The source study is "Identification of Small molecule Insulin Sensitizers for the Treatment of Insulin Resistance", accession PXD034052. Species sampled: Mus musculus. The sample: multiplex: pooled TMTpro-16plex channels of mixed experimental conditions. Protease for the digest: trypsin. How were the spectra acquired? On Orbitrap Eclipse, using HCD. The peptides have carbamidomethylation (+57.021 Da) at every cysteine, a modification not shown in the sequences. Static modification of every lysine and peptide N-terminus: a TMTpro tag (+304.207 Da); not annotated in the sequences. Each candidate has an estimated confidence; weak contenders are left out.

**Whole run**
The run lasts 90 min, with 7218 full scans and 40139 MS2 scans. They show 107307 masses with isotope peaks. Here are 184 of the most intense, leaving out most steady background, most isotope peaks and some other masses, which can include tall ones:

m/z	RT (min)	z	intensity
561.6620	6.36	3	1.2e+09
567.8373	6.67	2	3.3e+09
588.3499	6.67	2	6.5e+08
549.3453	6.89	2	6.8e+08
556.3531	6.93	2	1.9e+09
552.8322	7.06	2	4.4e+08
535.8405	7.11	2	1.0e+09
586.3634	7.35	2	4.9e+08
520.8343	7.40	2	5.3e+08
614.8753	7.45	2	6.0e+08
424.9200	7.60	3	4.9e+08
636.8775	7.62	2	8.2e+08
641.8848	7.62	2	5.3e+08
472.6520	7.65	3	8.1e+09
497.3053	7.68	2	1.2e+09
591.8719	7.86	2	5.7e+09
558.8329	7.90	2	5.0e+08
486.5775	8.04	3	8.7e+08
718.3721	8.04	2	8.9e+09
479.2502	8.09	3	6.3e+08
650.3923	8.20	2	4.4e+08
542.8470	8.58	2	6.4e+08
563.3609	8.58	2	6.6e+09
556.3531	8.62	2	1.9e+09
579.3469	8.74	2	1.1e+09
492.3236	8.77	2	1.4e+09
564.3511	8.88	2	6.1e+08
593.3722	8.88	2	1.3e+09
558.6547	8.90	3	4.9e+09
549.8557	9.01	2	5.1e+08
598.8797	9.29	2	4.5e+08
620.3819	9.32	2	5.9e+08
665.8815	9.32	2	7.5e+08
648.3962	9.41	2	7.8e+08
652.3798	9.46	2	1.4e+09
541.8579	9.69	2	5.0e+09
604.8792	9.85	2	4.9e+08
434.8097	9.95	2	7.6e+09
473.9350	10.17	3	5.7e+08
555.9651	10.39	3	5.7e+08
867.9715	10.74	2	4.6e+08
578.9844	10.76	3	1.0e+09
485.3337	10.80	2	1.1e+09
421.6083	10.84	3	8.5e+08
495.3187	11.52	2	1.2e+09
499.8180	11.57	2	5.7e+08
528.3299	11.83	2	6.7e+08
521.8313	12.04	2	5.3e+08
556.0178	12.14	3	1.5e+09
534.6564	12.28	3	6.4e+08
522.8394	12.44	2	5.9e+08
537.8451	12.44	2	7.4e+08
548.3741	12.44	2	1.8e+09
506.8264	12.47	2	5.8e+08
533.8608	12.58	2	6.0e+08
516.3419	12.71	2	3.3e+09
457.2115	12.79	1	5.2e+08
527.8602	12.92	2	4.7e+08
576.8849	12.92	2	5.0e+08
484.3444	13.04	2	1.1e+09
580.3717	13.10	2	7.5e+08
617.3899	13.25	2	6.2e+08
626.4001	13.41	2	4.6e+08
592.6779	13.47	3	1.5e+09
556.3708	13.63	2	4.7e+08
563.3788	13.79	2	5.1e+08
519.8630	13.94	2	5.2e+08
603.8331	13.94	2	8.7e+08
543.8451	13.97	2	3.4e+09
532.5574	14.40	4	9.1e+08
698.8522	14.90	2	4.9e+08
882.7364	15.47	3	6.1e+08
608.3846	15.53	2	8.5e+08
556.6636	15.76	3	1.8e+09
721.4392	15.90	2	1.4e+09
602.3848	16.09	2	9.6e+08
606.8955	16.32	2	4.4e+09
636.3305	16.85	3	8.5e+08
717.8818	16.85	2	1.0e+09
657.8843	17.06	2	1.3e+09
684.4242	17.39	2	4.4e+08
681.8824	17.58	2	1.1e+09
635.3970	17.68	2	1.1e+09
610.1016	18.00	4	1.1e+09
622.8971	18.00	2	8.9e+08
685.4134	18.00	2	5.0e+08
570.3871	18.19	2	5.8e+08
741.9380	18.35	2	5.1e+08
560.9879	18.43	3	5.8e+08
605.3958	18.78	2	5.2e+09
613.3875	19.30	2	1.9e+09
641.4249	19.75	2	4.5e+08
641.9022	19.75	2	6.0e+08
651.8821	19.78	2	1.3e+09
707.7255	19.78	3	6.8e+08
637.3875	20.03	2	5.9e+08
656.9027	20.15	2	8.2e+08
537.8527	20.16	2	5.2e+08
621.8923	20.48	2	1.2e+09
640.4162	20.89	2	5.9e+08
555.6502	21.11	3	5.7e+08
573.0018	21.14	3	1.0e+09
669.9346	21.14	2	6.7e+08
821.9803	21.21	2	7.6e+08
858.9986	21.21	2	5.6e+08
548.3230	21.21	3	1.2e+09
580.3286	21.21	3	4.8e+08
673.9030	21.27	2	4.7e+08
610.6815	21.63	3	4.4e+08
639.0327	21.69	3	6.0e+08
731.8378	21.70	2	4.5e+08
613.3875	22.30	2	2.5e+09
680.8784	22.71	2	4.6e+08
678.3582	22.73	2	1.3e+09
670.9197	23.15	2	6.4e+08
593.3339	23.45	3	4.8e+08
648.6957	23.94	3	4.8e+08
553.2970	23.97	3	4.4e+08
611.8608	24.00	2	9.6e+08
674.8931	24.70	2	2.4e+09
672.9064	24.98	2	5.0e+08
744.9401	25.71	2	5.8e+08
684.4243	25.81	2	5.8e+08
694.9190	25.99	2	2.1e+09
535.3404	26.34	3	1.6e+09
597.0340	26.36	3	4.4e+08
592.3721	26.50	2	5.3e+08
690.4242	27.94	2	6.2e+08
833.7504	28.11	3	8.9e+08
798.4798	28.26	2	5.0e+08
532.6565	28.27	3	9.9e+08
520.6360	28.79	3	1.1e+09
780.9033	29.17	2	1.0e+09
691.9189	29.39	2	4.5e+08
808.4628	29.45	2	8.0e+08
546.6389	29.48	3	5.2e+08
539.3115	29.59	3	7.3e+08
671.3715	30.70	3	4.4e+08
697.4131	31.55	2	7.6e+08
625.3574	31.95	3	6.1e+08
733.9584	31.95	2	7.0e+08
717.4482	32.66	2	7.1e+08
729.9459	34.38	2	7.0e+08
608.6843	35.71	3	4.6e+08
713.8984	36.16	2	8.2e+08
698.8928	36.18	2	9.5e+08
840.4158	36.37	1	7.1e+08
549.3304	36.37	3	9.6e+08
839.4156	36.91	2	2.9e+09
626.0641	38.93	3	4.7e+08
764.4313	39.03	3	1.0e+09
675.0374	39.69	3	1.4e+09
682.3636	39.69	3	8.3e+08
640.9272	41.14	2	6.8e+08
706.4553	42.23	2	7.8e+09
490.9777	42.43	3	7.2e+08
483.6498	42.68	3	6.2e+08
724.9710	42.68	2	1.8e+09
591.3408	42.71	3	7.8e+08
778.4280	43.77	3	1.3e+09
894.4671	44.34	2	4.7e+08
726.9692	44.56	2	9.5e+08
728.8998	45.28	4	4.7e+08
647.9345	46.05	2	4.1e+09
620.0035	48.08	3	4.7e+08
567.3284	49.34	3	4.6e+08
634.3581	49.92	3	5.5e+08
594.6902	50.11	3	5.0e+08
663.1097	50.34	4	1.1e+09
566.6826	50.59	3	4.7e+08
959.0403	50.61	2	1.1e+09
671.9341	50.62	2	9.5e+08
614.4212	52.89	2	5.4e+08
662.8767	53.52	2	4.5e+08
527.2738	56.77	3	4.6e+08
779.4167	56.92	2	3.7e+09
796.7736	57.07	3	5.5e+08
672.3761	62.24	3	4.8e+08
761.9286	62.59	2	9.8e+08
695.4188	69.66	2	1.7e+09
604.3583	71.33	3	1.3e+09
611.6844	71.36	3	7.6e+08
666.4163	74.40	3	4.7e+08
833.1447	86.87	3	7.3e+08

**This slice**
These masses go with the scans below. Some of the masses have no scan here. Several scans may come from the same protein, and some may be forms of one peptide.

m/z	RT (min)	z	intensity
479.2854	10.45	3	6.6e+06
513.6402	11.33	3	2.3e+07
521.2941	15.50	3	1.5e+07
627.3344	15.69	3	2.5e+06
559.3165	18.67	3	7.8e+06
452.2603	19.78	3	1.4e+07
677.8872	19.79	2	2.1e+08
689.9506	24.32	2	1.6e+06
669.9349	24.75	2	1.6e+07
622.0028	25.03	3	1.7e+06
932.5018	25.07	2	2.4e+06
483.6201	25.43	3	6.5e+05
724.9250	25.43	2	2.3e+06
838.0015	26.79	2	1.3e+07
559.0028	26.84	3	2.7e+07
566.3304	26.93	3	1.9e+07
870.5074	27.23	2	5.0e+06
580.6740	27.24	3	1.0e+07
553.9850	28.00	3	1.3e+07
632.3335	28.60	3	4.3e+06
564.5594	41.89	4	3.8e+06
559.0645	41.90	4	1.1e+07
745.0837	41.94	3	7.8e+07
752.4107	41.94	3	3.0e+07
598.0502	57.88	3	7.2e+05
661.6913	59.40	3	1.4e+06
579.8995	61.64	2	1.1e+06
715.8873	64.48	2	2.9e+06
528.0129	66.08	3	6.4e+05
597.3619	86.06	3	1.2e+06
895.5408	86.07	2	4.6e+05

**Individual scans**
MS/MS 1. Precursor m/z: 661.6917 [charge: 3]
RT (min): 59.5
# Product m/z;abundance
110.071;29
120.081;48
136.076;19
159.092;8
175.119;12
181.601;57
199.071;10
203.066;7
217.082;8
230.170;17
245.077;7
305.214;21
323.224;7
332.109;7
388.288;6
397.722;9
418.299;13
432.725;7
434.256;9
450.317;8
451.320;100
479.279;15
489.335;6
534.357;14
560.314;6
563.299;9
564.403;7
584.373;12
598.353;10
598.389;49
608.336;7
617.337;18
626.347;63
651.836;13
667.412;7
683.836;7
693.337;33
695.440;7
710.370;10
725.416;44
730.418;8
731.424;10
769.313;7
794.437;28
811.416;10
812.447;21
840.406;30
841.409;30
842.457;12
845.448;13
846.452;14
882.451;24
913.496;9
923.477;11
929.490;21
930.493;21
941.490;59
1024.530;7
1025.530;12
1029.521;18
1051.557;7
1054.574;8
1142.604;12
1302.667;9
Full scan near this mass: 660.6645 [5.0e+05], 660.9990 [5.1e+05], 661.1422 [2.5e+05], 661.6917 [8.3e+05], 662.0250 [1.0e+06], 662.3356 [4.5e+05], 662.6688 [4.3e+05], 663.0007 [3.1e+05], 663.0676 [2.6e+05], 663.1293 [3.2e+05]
Matched peaks: 451.32 y1 +K, 598.39 y2 +F, 842.46 y4 +DE, 929.49 y5 +S, 479.28 b2 +SS, 626.35 b3 +F, 725.42 b4 +V, 812.45 b5 +S, 941.49 b6 +E, 1054.57 b7 +I, 608.34 b3-H2O, 794.44 b5-H2O, 923.48 b6-H2O, 598.35 a3, 913.50 a6, 199.07 internal SE-H2O, 203.07 internal SD, 217.08 internal SE, 245.08 internal DE, 332.11 internal SDE, 120.08 immonium F, 305.21 cleaved tag, 930.49 y5 M+1
Proposed peptide: SSFVSEISDEFK, probability 0.99
Source protein: Coatomer subunit gamma-2 (Copg2, Q9QXK3)

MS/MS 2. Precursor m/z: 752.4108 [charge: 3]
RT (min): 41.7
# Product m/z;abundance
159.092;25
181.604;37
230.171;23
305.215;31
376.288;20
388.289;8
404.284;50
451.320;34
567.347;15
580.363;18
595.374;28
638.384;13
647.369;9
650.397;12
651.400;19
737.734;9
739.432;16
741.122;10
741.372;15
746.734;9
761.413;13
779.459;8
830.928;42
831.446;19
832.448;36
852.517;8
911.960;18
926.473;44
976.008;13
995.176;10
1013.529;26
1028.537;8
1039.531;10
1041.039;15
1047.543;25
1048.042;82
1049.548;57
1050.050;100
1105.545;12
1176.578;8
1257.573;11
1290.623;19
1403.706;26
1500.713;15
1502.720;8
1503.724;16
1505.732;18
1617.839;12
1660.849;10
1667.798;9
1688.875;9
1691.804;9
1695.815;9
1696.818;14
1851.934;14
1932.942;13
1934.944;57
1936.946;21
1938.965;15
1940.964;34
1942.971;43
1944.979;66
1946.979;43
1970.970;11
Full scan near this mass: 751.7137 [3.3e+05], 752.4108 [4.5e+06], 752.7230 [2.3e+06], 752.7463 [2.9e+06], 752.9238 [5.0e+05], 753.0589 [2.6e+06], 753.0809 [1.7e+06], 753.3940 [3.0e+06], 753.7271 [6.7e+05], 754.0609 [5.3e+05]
Matched peaks: 451.32 y1 +K, 595.37 y3 +GS, 1105.55 y8, 1176.58 y9 +A, 1290.62 y10 +N, 1403.71 y11 +L, 1617.84 y13 +TI, 1688.88 y14 +A, 1851.93 y15 +Y, 926.47 y15^2, 404.28 b1 +V, 567.35 b2 +Y, 638.38 b3 +A, 739.43 b4 +T, 852.52 b5 +I, 1660.85 b13, 376.29 a1, 746.73 precursor-NH3^3, 305.22 cleaved tag
Proposed peptide: VYATILNAGTNTDGSK and a sodium ion in place of a proton (+21.982 Da), position not fixed by the fragments, probability 0.90
Source protein: Fatty acid synthase (Fasn, P19096)

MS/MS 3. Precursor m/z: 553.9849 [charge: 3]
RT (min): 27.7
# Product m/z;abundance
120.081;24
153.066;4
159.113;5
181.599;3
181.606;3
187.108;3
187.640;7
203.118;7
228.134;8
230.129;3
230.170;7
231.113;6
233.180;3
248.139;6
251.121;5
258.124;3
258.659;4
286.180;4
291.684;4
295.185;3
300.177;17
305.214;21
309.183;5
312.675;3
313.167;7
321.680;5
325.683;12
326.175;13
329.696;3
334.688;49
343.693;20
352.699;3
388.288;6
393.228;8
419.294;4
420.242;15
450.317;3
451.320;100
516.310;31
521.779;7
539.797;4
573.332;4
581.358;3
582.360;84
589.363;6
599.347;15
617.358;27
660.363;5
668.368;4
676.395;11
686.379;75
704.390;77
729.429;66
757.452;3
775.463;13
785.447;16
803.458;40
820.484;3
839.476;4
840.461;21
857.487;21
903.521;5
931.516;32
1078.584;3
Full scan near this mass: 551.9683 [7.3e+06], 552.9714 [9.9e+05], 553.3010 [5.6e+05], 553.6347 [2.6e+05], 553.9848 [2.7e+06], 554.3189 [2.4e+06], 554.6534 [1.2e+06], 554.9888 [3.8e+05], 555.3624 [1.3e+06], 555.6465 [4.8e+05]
Matched peaks: 451.32 y1 +K, 582.36 y2 +M, 291.68 y2^2, 729.43 y3 +F, 857.49 y4 +Q, 516.31 b2 +PN, 617.36 b3 +T, 704.39 b4 +S, 803.46 b5 +V, 931.52 b6 +Q, 1078.58 b7 +F, 839.48 y4-H2O, 840.46 y4-NH3, 599.35 b3-H2O, 686.38 b4-H2O, 785.45 b5-H2O, 589.36 a3, 676.40 a4, 775.46 a5, 903.52 a6, 159.11 internal SV-CO, 187.11 internal SV, 228.13 internal VQ, 120.08 immonium F, 305.21 cleaved tag
Proposed peptide: PNTSVQFMK, probability 0.99
Source protein: Fatty acid synthase (Fasn, P19096)

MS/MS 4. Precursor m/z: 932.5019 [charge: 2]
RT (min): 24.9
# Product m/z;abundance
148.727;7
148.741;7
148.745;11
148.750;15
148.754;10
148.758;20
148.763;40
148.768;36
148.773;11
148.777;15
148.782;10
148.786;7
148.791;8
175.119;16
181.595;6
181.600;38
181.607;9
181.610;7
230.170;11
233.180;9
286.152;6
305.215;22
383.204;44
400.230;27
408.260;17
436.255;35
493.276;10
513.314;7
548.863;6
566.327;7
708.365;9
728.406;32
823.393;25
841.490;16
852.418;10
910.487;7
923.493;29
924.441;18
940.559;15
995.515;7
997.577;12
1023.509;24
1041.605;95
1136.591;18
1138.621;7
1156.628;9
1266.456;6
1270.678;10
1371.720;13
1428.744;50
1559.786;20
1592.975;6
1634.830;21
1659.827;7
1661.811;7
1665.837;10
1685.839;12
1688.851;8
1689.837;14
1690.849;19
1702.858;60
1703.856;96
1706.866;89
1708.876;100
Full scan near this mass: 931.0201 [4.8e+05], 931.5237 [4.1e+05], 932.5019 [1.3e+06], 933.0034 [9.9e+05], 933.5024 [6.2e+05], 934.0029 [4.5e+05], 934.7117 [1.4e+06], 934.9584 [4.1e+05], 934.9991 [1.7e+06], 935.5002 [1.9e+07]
Matched peaks: 175.12 y1 +R, 400.23 y3 +PQ, 513.31 y4 +L, 728.41 y7 +GGT, 841.49 y8 +I, 940.56 y9 +V, 1041.61 y10 +T, 1156.63 y11 +D, 1270.68 y12 +N, 1371.72 y13 +T, 1428.74 y14 +G, 436.26 b1 +M, 493.28 b2 +G, 708.37 b4 +TN, 823.39 b5 +D, 924.44 b6 +T, 1023.51 b7 +V, 1136.59 b8 +I, 286.15 y2-NH3, 383.20 y3-NH3, 1138.62 y11-H2O, 408.26 a1, 566.33 a3, 995.52 a7, 923.49 precursor-H2O^2, 305.22 cleaved tag
Proposed peptide: MGTNDTVIGGTLPQR, probability 0.99
Source protein: Fatty acid synthase (Fasn, P19096)

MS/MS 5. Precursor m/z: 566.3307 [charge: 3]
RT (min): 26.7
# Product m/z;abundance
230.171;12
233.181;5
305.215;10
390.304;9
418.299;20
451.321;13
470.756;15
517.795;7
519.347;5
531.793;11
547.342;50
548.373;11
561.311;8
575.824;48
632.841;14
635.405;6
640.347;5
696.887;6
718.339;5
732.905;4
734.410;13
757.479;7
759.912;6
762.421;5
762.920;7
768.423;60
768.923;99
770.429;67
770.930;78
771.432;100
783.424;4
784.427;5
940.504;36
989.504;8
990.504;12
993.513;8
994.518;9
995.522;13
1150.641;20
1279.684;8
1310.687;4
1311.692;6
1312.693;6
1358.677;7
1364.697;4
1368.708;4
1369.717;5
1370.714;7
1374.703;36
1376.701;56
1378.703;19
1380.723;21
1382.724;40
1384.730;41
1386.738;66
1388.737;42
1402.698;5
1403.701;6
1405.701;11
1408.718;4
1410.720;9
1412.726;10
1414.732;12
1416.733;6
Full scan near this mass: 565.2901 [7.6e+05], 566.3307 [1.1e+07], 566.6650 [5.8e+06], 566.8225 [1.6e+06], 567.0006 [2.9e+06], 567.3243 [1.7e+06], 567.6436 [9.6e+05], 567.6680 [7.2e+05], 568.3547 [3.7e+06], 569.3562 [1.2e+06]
Matched peaks: 451.32 y1 +K, 548.37 y2 +P, 635.41 y3 +S, 940.50 y6 +PGE(na), 470.76 y6^2, 1150.64 y8 +PI, 575.82 y8^2, 1279.68 y9 +E, 640.35 y9^2, 418.30 b1 +I, 547.34 b2 +E, 757.48 b4 +PI, 768.42 y4-H2O, 390.30 a1, 519.35 a2, 305.22 cleaved tag
Proposed peptide: IEPIPGESPK plus a sodium ion in place of a proton (+21.982 Da), site not determined, probability 0.90
Source protein: Eukaryotic translation initiation factor 5B (Eif5b, Q05D44)

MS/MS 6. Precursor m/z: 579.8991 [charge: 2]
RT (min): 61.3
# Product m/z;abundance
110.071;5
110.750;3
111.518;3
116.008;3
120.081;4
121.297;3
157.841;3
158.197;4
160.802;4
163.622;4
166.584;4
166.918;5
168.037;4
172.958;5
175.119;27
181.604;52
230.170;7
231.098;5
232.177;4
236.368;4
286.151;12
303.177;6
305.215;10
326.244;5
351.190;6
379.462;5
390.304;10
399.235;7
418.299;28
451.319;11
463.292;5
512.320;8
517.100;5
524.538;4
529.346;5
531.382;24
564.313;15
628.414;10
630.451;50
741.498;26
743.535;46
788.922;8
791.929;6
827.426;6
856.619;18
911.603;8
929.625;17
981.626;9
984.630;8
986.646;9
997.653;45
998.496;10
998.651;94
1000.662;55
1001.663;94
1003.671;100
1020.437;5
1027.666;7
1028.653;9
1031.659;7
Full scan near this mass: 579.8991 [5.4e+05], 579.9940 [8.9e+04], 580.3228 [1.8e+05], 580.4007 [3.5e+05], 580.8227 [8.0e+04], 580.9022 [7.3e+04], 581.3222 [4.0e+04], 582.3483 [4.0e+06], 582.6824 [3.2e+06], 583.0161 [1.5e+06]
Matched peaks: 175.12 y1 +R, 303.18 y2 +Q, 529.35 y4 +LL, 628.41 y5 +V, 741.50 y6 +L, 418.30 b1 +I, 531.38 b2 +L, 630.45 b3 +V, 743.54 b4 +L, 856.62 b5 +L, 286.15 y2-NH3, 399.24 y3-NH3, 512.32 y4-NH3, 390.30 a1, 326.24 internal LVL, 305.22 cleaved tag
Proposed peptide: ILVLLQR, probability 0.99
Source protein: Coatomer subunit gamma-2 (Copg2, Q9QXK3)

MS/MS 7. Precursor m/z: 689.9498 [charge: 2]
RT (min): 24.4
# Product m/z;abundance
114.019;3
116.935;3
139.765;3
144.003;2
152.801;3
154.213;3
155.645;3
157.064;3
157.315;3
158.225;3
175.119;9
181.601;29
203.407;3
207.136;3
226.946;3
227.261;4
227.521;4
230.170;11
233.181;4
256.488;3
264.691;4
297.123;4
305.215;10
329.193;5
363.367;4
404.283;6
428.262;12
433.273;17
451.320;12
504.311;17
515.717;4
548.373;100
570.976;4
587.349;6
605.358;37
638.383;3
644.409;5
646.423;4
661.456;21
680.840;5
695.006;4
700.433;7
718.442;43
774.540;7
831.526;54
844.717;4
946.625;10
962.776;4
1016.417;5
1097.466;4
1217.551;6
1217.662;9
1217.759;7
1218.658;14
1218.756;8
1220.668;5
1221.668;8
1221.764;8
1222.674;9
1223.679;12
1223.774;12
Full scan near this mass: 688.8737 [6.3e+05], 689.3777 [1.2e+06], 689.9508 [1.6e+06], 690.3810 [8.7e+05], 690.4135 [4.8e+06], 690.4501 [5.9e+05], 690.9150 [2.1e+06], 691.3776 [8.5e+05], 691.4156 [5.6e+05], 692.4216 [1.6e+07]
Matched peaks: 451.32 y1 +K, 548.37 y2 +P, 661.46 y3 +L, 774.54 y4 +I, 946.63 y6 +AT, 433.27 b1 +Q, 504.31 b2 +A, 605.36 b3 +T, 718.44 b4 +I, 831.53 b5 +L, 587.35 b3-H2O, 700.43 b4-H2O, 305.22 cleaved tag
Proposed peptide: QATILPK, probability 0.98
Source protein: Fatty acid synthase (Fasn, P19096) (or a close relative)

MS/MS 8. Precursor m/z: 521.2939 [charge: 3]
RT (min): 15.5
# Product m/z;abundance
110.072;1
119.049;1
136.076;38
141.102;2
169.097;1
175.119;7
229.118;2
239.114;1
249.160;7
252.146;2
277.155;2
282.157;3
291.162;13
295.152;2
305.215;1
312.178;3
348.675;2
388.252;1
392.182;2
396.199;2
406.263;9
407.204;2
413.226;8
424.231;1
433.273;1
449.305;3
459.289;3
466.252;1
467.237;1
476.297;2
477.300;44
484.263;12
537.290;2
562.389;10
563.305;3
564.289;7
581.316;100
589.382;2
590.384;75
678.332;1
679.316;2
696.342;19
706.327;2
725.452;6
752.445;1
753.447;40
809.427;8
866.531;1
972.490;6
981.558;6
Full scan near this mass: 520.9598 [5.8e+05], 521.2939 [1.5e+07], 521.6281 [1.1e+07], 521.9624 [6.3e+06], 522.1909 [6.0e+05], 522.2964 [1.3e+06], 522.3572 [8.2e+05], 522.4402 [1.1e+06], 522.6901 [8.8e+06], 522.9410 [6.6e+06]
Matched peaks: 175.12 y1 +R, 312.18 y2 +H, 413.23 y3 +T, 484.26 y4 +A, 581.32 y5 +P, 291.16 y5^2, 696.34 y6 +D, 348.68 y6^2, 809.43 y7 +I, 972.49 y8 +Y, 406.26 b1 +T, 477.30 b2 +A, 590.38 b3 +I, 753.45 b4 +Y, 866.53 b5 +I, 981.56 b6 +D, 295.15 y2-NH3, 396.20 y3-NH3, 466.25 y4-H2O, 467.24 y4-NH3, 563.31 y5-H2O, 564.29 y5-NH3, 282.16 y5-H2O^2, 678.33 y6-H2O, 679.32 y6-NH3, 459.29 b2-H2O, 449.31 a2, 562.39 a3, 725.45 a4, 141.10 internal PA-CO, 169.10 internal PA, 229.12 internal ID, 239.11 internal TH, 249.16 internal IY-CO, 277.16 internal IY, 392.18 internal YID, 407.20 internal PATH, 110.07 immonium H, 136.08 immonium Y, 305.22 cleaved tag
Proposed peptide: TAIYIDPATHR, probability 0.99
Source protein: Fatty acid synthase (Fasn, P19096)

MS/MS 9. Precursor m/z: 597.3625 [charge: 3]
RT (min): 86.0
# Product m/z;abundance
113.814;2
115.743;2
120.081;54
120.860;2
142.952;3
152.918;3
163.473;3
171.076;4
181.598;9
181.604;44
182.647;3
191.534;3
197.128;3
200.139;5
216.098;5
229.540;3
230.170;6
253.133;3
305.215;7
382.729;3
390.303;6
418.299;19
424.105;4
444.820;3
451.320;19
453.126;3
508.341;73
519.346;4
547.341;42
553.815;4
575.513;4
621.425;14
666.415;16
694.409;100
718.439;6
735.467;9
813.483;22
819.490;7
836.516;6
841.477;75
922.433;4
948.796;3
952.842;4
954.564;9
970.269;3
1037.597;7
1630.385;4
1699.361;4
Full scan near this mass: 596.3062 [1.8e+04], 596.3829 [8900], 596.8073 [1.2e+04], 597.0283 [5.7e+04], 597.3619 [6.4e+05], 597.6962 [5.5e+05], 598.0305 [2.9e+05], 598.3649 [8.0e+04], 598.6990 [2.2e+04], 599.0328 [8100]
Matched peaks: 451.32 y1 +K, 508.34 y2 +G, 621.43 y3 +L, 735.47 y4 +N, 836.52 y5 +T, 418.30 b1 +L, 547.34 b2 +E, 694.41 b3 +F, 841.48 b4 +F, 954.56 b5 +L, 718.44 y4-NH3, 819.49 y5-NH3, 1037.60 b6-H2O, 390.30 a1, 519.35 a2, 666.42 a3, 813.48 a4, 216.10 internal TN, 120.08 immonium F, 305.22 cleaved tag
Proposed peptide: LEFFLTNLGK, probability 0.99
Source protein: Fatty acid synthase (Fasn, P19096)

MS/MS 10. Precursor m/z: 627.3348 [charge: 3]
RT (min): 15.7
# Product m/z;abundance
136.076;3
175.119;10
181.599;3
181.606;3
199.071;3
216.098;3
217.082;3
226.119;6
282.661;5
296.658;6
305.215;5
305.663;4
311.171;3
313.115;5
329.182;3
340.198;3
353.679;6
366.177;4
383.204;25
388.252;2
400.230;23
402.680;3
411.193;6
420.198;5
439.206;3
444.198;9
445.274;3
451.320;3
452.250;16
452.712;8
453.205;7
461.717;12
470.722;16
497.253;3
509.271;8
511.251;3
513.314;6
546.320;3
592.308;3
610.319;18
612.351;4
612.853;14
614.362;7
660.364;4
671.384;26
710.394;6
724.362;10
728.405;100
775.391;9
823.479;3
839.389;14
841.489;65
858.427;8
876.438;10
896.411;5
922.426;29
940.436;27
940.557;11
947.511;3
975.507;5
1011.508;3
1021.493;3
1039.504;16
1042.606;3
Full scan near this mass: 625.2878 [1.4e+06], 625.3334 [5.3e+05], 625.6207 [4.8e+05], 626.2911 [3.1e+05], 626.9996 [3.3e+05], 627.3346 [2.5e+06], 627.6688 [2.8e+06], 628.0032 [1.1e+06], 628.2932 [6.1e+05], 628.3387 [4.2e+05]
Relative to scan 4, the neutral mass is about 15.99 Da heavier. Shared peaks include scan 4's y1, y3, y4, y7, y8 and y9. Shifted by that mass: that scan's b1 to 452.25, b2 to 509.27, b4 to 724.36, b5 to 839.39, b6 to 940.44.
Matched peaks: 175.12 y1 +R, 400.23 y3 +PQ, 513.31 y4 +L, 614.36 y5 +T, 671.38 y6 +G, 728.41 y7 +G, 841.49 y8 +I, 940.56 y9 +V, 452.25 b1 +M(ox), 509.27 b2 +G, 610.32 b3 +T, 724.36 b4 +N, 839.39 b5 +D, 940.44 b6 +T, 1039.50 b7 +V, 383.20 y3-NH3, 710.39 y7-H2O, 823.48 y8-H2O, 445.27 b2-CH4SO, 546.32 b3-CH4SO, 592.31 b3-H2O, 660.36 b4-CH4SO, 775.39 b5-CH4SO, 876.44 b6-CH4SO, 922.43 b6-H2O, 975.51 b7-CH4SO, 1021.49 b7-H2O, 1011.51 a7, 199.07 internal DT-H2O, 216.10 internal TN, 217.08 internal DT, 226.12 internal PQ, 329.18 internal IGGT, 305.22 cleaved tag
Proposed peptide: M(ox)GTNDTVIGGTLPQR, probability 0.99
Source protein: Fatty acid synthase (Fasn, P19096)

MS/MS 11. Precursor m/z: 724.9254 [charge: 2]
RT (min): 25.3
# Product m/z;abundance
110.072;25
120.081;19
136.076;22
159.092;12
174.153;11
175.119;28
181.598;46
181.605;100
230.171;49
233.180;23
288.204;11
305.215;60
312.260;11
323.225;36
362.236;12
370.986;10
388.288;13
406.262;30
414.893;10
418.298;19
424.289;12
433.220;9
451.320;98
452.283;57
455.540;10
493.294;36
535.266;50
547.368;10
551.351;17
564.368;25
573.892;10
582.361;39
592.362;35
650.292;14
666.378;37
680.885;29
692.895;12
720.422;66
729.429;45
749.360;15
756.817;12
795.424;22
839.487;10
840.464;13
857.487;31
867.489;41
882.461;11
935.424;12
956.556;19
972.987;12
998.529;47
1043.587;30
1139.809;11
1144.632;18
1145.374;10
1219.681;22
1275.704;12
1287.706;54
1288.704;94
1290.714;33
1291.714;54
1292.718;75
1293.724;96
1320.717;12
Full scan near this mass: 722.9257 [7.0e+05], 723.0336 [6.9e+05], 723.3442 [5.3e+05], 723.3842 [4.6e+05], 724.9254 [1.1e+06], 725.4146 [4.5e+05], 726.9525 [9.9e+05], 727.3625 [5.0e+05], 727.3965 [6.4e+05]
Against scan 3, the neutral mass is about 211.10 Da lighter. The peaks in common include that scan's y1, y2, y3 and y4. Shifted by that mass: scan 3's b3 to 406.26 (b1 here), b4 to 493.29 (b2 here), b5 to 592.36 (b3 here), b6 to 720.42 (b4 here), b7 to 867.49 (b5 here).
Matched peaks: 451.32 y1 +K, 582.36 y2 +M, 729.43 y3 +F, 857.49 y4 +Q, 956.56 y5 +V, 1043.59 y6 +S, 406.26 b1 +T, 493.29 b2 +S, 592.36 b3 +V, 720.42 b4 +Q, 867.49 b5 +F, 998.53 b6 +M, 840.46 y4-NH3, 564.37 a3, 120.08 immonium F, 305.22 cleaved tag
Proposed peptide: TSVQFMK, probability 0.99
Source protein: Fatty acid synthase (Fasn, P19096)

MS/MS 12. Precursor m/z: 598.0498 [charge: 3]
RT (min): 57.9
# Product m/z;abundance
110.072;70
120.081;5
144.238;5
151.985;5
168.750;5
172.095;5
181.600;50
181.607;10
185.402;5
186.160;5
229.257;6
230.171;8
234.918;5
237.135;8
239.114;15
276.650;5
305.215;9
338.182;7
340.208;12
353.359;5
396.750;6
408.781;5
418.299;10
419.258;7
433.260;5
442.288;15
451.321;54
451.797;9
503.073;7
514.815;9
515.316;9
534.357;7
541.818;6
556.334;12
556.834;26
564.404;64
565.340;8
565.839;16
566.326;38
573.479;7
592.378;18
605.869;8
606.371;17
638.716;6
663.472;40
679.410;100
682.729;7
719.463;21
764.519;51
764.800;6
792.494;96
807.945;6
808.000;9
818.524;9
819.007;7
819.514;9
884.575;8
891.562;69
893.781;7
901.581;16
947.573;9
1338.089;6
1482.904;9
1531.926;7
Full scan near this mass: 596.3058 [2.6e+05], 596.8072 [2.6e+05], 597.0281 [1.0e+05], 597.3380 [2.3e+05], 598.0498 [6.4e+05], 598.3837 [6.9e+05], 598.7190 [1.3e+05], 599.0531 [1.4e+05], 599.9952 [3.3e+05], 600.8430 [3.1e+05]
Matched peaks: 451.32 y1 +K, 564.40 y2 +L, 663.47 y3 +V, 764.52 y4 +T, 901.58 y5 +H, 419.26 b2 +GG, 566.33 b3 +F, 679.41 b4 +L, 792.49 b5 +L, 891.56 b6 +V, 514.82 b7^2 +H, 565.34 b8^2 +T, 442.29 y5-H2O^2, 556.33 b8-H2O^2, 605.87 b9-H2O^2, 592.38 precursor-NH3^3, 237.14 internal VH, 239.11 internal HT, 338.18 internal VHT, 110.07 immonium H, 120.08 immonium F, 305.22 cleaved tag, 515.32 b7^2 M+1
Proposed peptide: GGFLLVHTVLK, probability 0.99
Source protein: Fatty acid synthase (Fasn, P19096)

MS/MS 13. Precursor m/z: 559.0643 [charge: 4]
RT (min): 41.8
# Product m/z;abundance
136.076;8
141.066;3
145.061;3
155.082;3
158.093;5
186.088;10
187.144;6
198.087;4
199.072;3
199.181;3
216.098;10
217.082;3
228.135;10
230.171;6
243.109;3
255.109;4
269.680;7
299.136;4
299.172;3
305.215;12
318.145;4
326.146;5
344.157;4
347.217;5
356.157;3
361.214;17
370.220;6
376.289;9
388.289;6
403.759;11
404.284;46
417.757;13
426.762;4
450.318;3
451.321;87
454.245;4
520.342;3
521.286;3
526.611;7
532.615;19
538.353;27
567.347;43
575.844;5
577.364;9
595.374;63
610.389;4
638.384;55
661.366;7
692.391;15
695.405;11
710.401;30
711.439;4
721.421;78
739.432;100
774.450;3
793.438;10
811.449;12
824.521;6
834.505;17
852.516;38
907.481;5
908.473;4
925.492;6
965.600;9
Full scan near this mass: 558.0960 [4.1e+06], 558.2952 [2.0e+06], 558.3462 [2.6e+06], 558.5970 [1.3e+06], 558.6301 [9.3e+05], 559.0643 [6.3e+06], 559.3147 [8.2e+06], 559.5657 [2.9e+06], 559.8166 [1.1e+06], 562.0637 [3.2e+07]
Compared with scan 2, this peptide measures about 21.98 Da lighter. Shared peaks include scan 2's b1, b2, b3, b4, b5, y1 and y3.
Matched peaks: 451.32 y1 +K, 538.35 y2 +S, 269.68 y2^2, 595.37 y3 +G, 710.40 y4 +D, 811.45 y5 +T, 925.49 y6 +N, 404.28 b1 +V, 567.35 b2 +Y, 638.38 b3 +A, 739.43 b4 +T, 852.52 b5 +I, 965.60 b6 +L, 520.34 y2-H2O, 577.36 y3-H2O, 692.39 y4-H2O, 793.44 y5-H2O, 907.48 y6-H2O, 908.47 y6-NH3, 454.25 y6-H2O^2, 721.42 b4-H2O, 834.51 b5-H2O, 376.29 a1, 610.39 a3, 711.44 a4, 824.52 a5, 145.06 internal GS, 158.09 internal NA-CO, 186.09 internal NA, 198.09 internal TN-H2O, 199.07 internal TD-H2O, 216.10 internal TN, 217.08 internal TD, 228.14 internal LN, 243.11 internal NAG, 299.17 internal LNA, 344.16 internal NAGT, 136.08 immonium Y, 305.22 cleaved tag
Proposed peptide: VYATILNAGTNTDGSK, probability 0.99
Source protein: Fatty acid synthase (Fasn, P19096)

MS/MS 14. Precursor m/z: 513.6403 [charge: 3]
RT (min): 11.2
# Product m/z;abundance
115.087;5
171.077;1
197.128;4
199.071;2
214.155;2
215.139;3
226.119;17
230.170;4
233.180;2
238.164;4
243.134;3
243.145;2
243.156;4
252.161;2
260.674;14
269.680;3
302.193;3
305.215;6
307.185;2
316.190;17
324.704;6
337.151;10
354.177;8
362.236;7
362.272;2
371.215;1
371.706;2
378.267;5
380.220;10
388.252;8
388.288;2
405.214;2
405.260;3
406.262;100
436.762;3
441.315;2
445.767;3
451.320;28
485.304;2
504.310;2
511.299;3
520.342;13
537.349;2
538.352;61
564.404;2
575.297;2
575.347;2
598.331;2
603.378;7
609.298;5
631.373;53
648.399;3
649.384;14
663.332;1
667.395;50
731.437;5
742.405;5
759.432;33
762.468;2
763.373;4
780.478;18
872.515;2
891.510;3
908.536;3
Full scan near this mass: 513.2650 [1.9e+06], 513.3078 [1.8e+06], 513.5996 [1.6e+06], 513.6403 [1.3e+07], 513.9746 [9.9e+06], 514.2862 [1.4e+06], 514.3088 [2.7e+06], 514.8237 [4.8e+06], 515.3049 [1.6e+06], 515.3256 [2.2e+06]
Matched peaks: 451.32 y1 +K, 538.35 y2 +S, 269.68 y2^2, 667.40 y3 +E, 780.48 y4 +L, 908.54 y5 +Q, 406.26 b1 +T, 631.37 b3 +PQ, 759.43 b4 +Q, 872.52 b5 +L, 520.34 y2-H2O, 260.67 y2-H2O^2, 649.38 y3-H2O, 762.47 y4-H2O, 891.51 y5-NH3, 445.77 y5-H2O^2, 485.30 b2-H2O, 742.41 b4-NH3, 378.27 a1, 603.38 a3, 731.44 a4, 215.14 internal LE-CO, 226.12 internal PQ, 243.13 internal LE, 354.18 internal PQQ, 305.22 cleaved tag
Proposed peptide: TPQQLESK, probability 0.99
Source protein: Eukaryotic translation initiation factor 5B (Eif5b, Q05D44)

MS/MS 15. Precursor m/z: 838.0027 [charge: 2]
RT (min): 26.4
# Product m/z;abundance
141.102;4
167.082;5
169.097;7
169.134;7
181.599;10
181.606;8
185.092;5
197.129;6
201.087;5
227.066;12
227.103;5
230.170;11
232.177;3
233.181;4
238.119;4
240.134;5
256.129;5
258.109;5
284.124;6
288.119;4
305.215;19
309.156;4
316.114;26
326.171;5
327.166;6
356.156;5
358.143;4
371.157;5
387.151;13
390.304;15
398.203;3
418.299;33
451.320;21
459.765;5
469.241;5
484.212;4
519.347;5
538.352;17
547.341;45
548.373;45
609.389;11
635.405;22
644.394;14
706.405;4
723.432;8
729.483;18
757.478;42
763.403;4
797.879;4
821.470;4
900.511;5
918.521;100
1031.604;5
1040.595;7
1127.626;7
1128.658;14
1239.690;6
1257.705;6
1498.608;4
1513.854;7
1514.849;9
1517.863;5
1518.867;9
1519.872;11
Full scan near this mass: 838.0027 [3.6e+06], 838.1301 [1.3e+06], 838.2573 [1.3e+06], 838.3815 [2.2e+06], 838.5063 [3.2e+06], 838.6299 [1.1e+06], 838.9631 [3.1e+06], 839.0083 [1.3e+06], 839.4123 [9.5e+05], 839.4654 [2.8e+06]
Relative to scan 5, this peptide measures about 21.98 Da lighter. Shared peaks include scan 5's b1, b2, b4, y1, y2 and y3. Shifted by that mass, divided by the ion's charge: that scan's y6 to 918.52, y6^2 to 459.77, y8 to 1128.66, y9 to 1257.71.
Matched peaks: 451.32 y1 +K, 548.37 y2 +P, 635.41 y3 +S, 821.47 y5 +GE, 918.52 y6 +P, 459.77 y6^2, 1031.60 y7 +I, 1128.66 y8 +P, 1257.71 y9 +E, 418.30 b1 +I, 547.34 b2 +E, 644.39 b3 +P, 757.48 b4 +I, 1040.60 b7 +PGE, 1127.63 b8 +S, 900.51 y6-H2O, 1239.69 y9-H2O, 390.30 a1, 519.35 a2, 729.48 a4, 167.08 internal SP-H2O, 185.09 internal SP, 227.10 internal EP, 284.12 internal PGE, 371.16 internal PGES, 305.22 cleaved tag
Proposed peptide: IEPIPGESPK, probability 0.99
Source protein: Eukaryotic translation initiation factor 5B (Eif5b, Q05D44)

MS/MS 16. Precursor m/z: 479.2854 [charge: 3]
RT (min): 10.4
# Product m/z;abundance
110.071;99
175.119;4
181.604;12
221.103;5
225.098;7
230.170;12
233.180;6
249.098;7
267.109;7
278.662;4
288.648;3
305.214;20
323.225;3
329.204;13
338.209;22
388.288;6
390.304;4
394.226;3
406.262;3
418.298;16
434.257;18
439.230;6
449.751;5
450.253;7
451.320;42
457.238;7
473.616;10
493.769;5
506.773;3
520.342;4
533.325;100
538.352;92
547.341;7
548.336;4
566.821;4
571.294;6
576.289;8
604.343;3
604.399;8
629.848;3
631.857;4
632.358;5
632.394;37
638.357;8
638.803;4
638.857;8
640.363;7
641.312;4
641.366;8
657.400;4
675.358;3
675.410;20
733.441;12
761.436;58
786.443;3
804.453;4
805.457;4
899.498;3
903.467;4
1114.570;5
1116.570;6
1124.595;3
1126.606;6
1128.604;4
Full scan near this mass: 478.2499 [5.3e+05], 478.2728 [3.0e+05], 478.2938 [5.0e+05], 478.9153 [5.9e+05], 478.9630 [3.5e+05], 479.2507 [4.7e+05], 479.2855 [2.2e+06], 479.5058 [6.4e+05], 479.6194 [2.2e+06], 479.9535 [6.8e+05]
Matched peaks: 451.32 y1 +K, 538.35 y2 +S, 675.41 y3 +H, 338.21 y3^2, 804.45 y4 +E, 418.30 b1 +L, 533.33 b2 +D, 632.39 b3 +V, 761.44 b4 +E, 449.75 b5^2 +H, 520.34 y2-H2O, 657.40 y3-H2O, 329.20 y3-H2O^2, 786.44 y4-H2O, 390.30 a1, 604.40 a3, 733.44 a4, 225.10 internal HS, 249.10 internal EH-H2O, 267.11 internal EH, 110.07 immonium H, 305.21 cleaved tag, 805.46 y4 M+1
Proposed peptide: LDVEHSK, probability 0.99
Source protein: Fatty acid synthase (Fasn, P19096)

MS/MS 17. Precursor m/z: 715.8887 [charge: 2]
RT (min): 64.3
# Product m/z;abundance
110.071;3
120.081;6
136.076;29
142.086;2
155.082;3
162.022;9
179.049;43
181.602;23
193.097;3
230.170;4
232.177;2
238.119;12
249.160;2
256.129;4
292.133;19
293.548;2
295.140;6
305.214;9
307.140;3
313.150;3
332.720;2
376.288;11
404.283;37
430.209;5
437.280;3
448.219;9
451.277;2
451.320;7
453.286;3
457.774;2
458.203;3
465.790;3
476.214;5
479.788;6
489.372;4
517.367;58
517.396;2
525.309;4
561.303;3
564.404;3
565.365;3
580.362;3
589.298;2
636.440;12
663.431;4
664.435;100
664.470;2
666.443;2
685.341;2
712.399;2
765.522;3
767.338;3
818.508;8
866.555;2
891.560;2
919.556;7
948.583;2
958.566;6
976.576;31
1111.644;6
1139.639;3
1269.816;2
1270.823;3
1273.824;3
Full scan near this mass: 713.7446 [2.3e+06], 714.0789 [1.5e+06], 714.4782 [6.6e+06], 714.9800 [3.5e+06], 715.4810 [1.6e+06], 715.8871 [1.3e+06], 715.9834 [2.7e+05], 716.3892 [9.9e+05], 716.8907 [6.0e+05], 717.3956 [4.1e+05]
Matched peaks: 179.05 y1 +C, 292.13 y2 +L, 767.34 y7, 404.28 b1 +V, 517.37 b2 +I, 664.44 b3 +F, 818.51 b5 +PG, 919.56 b6 +T, 976.58 b7 +G, 1139.64 b8 +Y, 958.57 b7-H2O, 376.29 a1, 489.37 a2, 636.44 a3, 891.56 a6, 948.58 a7, 1111.64 a8, 155.08 internal PG, 238.12 internal PGT-H2O, 256.13 internal PGT, 313.15 internal PGTG, 476.21 internal PGTGY, 589.30 internal PGTGYL, 120.08 immonium F, 136.08 immonium Y, 305.21 cleaved tag
Proposed peptide: VIFPGTGYLC, probability 0.99
Source protein: Fatty acid synthase (Fasn, P19096)

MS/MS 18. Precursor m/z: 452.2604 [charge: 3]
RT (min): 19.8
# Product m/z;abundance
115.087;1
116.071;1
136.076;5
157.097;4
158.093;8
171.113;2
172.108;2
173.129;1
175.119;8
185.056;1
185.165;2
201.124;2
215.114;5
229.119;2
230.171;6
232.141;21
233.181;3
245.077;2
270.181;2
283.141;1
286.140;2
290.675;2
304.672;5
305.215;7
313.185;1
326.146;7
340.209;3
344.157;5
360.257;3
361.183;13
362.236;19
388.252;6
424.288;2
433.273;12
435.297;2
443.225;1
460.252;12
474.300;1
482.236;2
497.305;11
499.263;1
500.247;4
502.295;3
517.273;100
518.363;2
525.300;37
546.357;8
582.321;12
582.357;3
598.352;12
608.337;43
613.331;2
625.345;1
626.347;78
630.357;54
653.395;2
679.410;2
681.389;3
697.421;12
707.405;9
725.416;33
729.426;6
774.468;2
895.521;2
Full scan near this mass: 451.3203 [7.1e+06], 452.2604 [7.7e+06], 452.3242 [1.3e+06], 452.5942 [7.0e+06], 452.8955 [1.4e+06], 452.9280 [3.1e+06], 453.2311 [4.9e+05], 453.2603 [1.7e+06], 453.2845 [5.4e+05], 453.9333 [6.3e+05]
Matched peaks: 175.12 y1 +R, 232.14 y2 +G, 361.18 y3 +E, 460.25 y4 +V, 517.27 y5 +G, 630.36 y6 +L, 729.43 y7 +V, 362.24 b1 +G, 525.30 b2 +Y, 626.35 b3 +T, 725.42 b4 +V, 895.52 b6 +LG, 158.09 y1-NH3, 215.11 y2-NH3, 344.16 y3-NH3, 443.23 y4-NH3, 499.26 y5-H2O, 500.25 y5-NH3, 613.33 y6-NH3, 608.34 b3-H2O, 707.41 b4-H2O, 497.31 a2, 598.35 a3, 697.42 a4, 157.10 internal GV, 171.11 internal LG, 173.13 internal TV-CO, 201.12 internal TV, 229.12 internal VE, 270.18 internal VLG, 286.14 internal GVE, 136.08 immonium Y, 305.22 cleaved tag
Proposed peptide: GYTVLGVEGR, probability 0.99
Source protein: Fatty acid synthase (Fasn, P19096)

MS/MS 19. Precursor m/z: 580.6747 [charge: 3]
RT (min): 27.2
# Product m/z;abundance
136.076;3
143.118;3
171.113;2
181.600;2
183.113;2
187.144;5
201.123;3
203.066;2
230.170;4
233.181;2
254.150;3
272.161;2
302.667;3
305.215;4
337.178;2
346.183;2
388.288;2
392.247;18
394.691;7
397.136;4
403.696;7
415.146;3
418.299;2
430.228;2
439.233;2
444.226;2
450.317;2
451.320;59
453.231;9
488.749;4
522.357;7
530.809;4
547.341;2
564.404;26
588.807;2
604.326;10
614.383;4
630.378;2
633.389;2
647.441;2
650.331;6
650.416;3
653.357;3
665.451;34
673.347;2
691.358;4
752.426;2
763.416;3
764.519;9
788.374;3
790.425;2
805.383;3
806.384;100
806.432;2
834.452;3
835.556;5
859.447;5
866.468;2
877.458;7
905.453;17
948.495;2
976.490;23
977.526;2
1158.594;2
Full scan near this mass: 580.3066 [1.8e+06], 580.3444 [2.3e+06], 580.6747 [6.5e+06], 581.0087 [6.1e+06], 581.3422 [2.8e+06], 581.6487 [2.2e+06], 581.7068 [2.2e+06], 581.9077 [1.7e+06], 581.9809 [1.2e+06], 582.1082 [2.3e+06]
Matched peaks: 451.32 y1 +K, 564.40 y2 +L, 665.45 y3 +T, 764.52 y4 +V, 835.56 y5 +A, 392.25 b1 +S, 604.33 b3 +PD, 691.36 b4 +S, 806.38 b5 +D, 905.45 b6 +V, 976.49 b7 +A, 647.44 y3-H2O, 673.35 b4-H2O, 788.37 b5-H2O, 1158.59 b9-H2O, 877.46 a6, 948.50 a7, 143.12 internal VA-CO, 171.11 internal VA, 183.11 internal VT-H2O, 201.12 internal VT, 203.07 internal DS, 254.15 internal AVT-H2O, 272.16 internal AVT, 415.15 internal PDSD, 305.22 cleaved tag
Proposed peptide: SPDSDVAVTLK, probability 0.99
Source protein: Eukaryotic translation initiation factor 5B (Eif5b, Q05D44)

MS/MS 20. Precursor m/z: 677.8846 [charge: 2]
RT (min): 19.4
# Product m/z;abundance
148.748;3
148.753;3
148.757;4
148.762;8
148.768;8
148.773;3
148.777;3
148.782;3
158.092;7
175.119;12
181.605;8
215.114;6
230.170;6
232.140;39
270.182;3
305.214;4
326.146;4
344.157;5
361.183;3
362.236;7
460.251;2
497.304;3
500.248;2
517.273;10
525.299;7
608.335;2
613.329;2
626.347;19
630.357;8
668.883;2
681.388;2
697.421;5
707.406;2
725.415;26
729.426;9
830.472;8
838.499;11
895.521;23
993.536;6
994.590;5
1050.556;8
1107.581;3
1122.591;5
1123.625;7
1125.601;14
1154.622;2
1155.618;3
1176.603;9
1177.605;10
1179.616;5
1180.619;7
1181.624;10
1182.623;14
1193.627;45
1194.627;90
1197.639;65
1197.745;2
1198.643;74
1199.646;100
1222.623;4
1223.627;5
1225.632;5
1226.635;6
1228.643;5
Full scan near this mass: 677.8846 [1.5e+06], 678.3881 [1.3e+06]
Same neutral mass as scan 18, at another charge and at about the same time. Shared peaks include scan 18's b6, y1, y2, y3, y4, y5, y6 and y7.
Matched peaks: 175.12 y1 +R, 232.14 y2 +G, 361.18 y3 +E, 460.25 y4 +V, 517.27 y5 +G, 630.36 y6 +L, 729.43 y7 +V, 830.47 y8 +T, 993.54 y9 +Y, 362.24 b1 +G, 525.30 b2 +Y, 626.35 b3 +T, 725.42 b4 +V, 838.50 b5 +L, 895.52 b6 +G, 994.59 b7 +V, 1123.63 b8 +E, 158.09 y1-NH3, 215.11 y2-NH3, 344.16 y3-NH3, 500.25 y5-NH3, 613.33 y6-NH3, 608.34 b3-H2O, 707.41 b4-H2O, 497.30 a2, 697.42 a4, 668.88 precursor-H2O^2, 270.18 internal VLG, 305.21 cleaved tag
Proposed peptide: GYTVLGVEGR, probability 0.99
Source protein: Fatty acid synthase (Fasn, P19096)

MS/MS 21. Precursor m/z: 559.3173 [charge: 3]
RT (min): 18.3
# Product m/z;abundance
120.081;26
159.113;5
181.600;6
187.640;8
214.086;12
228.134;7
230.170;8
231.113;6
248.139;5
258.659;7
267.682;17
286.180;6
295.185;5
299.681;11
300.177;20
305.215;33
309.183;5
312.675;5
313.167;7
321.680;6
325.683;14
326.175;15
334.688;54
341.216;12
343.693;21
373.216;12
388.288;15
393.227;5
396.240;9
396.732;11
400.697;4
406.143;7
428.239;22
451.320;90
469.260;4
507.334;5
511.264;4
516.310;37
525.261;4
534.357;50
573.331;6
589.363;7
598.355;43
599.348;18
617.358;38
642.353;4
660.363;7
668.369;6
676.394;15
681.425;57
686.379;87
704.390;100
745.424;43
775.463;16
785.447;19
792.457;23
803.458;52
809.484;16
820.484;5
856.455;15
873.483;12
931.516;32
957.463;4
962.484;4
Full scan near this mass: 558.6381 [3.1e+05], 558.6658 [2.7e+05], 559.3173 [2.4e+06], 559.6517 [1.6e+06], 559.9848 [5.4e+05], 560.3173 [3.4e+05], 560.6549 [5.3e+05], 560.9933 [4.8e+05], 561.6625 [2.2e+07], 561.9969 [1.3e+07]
Against scan 3, this peptide measures about 16.00 Da heavier. Recurring here: that scan's b2, b3, b4, b5, b6 and y1. Moved by the same mass, divided by the ion's charge: scan 3's y2 to 598.36, y2^2 to 299.68, y3 to 745.42, y4 to 873.48.
Matched peaks: 451.32 y1 +K, 598.36 y2 +M(ox), 299.68 y2^2, 745.42 y3 +F, 373.22 y3^2, 873.48 y4 +Q, 516.31 b2 +PN, 617.36 b3 +T, 704.39 b4 +S, 803.46 b5 +V, 931.52 b6 +Q, 534.36 y2-CH4SO, 267.68 y2-CH4SO^2, 681.43 y3-CH4SO, 341.22 y3-CH4SO^2, 809.48 y4-CH4SO, 856.46 y4-NH3, 599.35 b3-H2O, 686.38 b4-H2O, 785.45 b5-H2O, 589.36 a3, 676.39 a4, 775.46 a5, 228.13 internal VQ, 120.08 immonium F, 305.22 cleaved tag
Proposed peptide: PNTSVQFM(ox)K, probability 0.99
Source protein: Fatty acid synthase (Fasn, P19096)

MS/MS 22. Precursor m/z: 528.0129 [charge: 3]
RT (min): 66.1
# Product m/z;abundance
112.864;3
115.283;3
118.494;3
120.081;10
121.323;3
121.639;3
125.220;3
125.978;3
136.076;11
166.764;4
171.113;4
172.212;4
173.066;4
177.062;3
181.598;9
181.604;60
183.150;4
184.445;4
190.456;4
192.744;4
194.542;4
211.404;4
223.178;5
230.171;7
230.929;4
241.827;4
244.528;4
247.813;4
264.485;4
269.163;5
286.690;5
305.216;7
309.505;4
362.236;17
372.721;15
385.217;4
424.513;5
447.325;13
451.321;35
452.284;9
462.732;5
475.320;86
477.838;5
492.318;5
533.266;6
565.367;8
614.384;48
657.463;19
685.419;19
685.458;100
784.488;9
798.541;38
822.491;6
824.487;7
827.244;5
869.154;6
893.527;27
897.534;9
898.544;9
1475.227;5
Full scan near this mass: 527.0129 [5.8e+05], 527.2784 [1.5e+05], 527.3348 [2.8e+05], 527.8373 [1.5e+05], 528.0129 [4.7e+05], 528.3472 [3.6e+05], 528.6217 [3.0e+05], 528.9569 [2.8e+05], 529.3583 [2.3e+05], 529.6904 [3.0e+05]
Matched peaks: 451.32 y1 +K, 614.38 y2 +Y, 685.42 y3 +A, 784.49 y4 +V, 362.24 b1 +G, 475.32 b2 +L, 685.46 b4 +PL, 798.54 b5 +L, 447.33 a2, 657.46 a4, 171.11 internal VA, 136.08 immonium Y, 305.22 cleaved tag
Proposed peptide: GLPLLVAYK, probability 0.99
Source protein: Eukaryotic translation initiation factor 5B (Eif5b, Q05D44)

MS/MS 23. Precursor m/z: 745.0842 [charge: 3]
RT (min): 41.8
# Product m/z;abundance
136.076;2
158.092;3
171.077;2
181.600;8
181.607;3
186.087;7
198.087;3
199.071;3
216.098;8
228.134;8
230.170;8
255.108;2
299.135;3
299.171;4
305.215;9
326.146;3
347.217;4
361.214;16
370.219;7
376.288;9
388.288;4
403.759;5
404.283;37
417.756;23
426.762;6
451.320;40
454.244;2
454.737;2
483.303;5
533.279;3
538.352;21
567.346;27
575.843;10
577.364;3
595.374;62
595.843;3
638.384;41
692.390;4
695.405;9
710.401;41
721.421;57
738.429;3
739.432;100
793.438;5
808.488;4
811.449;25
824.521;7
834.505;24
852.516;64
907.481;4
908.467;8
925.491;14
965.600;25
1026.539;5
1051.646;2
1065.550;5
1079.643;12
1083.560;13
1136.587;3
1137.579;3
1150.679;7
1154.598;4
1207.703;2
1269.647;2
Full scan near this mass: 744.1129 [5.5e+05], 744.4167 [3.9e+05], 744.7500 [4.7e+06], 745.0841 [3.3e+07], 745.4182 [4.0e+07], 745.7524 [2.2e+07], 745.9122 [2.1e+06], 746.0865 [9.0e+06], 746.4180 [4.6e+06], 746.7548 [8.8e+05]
Same neutral mass as scan 13, in a different charge state and at about the same time. The peaks in common include scan 13's b5, b6, y1, y2, y3, y4, y5 and y6.
Matched peaks: 451.32 y1 +K, 538.35 y2 +S, 595.37 y3 +G, 710.40 y4 +D, 811.45 y5 +T, 925.49 y6 +N, 1026.54 y7 +T, 1083.56 y8 +G, 1154.60 y9 +A, 404.28 b1 +V, 567.35 b2 +Y, 638.38 b3 +A, 739.43 b4 +T, 852.52 b5 +I, 965.60 b6 +L, 1079.64 b7 +N, 1150.68 b8 +A, 1207.70 b9 +G, 577.36 y3-H2O, 692.39 y4-H2O, 793.44 y5-H2O, 907.48 y6-H2O, 908.47 y6-NH3, 454.24 y6-H2O^2, 454.74 y6-NH3^2, 1065.55 y8-H2O, 533.28 y8-H2O^2, 1136.59 y9-H2O, 1137.58 y9-NH3, 721.42 b4-H2O, 834.51 b5-H2O, 376.29 a1, 824.52 a5, 1051.65 a7, 158.09 internal NA-CO, 186.09 internal NA, 198.09 internal TN-H2O, 216.10 internal TN, 228.13 internal LN, 299.17 internal LNA, 136.08 immonium Y, 305.22 cleaved tag
Proposed peptide: VYATILNAGTNTDGSK, probability 0.99
Source protein: Fatty acid synthase (Fasn, P19096)

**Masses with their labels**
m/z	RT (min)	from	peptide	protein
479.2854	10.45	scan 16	LDVEHSK	Fasn
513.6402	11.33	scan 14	TPQQLESK	Eif5b
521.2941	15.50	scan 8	TAIYIDPATHR	Fasn
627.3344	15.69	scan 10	M(ox)GTNDTVIGGTLPQR	Fasn
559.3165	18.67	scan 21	PNTSVQFM(ox)K	Fasn
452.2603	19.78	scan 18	GYTVLGVEGR	Fasn
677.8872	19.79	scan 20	GYTVLGVEGR	Fasn
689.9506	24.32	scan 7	QATILPK	Fasn (or a close relative)
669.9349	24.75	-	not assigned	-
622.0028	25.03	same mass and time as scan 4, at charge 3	MGTNDTVIGGTLPQR	Fasn
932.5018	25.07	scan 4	MGTNDTVIGGTLPQR	Fasn
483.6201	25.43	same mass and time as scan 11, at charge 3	TSVQFMK	Fasn
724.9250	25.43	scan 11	TSVQFMK	Fasn
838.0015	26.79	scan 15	IEPIPGESPK	Eif5b
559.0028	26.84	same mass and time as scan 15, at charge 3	IEPIPGESPK	Eif5b
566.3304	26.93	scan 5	IEPIPGESPK with a sodium ion in place of a proton (+21.982 Da); the site is not settled	Eif5b
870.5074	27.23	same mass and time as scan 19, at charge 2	SPDSDVAVTLK	Eif5b
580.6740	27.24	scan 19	SPDSDVAVTLK	Eif5b
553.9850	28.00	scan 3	PNTSVQFMK	Fasn
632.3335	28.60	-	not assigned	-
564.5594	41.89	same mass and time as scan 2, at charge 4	VYATILNAGTNTDGSK with a sodium ion in place of a proton (+21.982 Da) (unlocalised)	Fasn
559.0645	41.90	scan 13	VYATILNAGTNTDGSK	Fasn
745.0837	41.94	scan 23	VYATILNAGTNTDGSK	Fasn
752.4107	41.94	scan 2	VYATILNAGTNTDGSK plus a sodium ion in place of a proton (+21.982 Da), site not determined	Fasn
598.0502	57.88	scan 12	GGFLLVHTVLK	Fasn
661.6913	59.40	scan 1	SSFVSEISDEFK	Copg2
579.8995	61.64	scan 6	ILVLLQR	Copg2
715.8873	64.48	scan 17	VIFPGTGYLC	Fasn
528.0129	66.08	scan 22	GLPLLVAYK	Eif5b
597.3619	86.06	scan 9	LEFFLTNLGK	Fasn
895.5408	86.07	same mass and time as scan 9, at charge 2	LEFFLTNLGK	Fasn

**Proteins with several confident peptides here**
- Scans 1 and 6: 2 peptides of Coatomer subunit gamma-2 (Copg2, Q9QXK3). These scans cover residues 365-376 and 509-515 of its 871 residues.
- Scans 2, 3, 4, 7, 8, 9, 10, 11, 12, 13, 16, 17, 18, 20, 21 and 23: 11 peptides of Fatty acid synthase (Fasn, P19096). These scans cover residues 194-202, 242-257, 469-478, 793-802, 884-893, 921-927, 1054-1064, 1334-1344, 2066-2080 and 2369-2375 of its 2504 residues. 1 of the peptides could also come from a close relative.
- Scans 5, 14, 15, 19 and 22: 4 peptides of Eukaryotic translation initiation factor 5B (Eif5b, Q05D44). These scans cover residues 453-460, 763-773, 940-948 and 1157-1166 of its 1216 residues.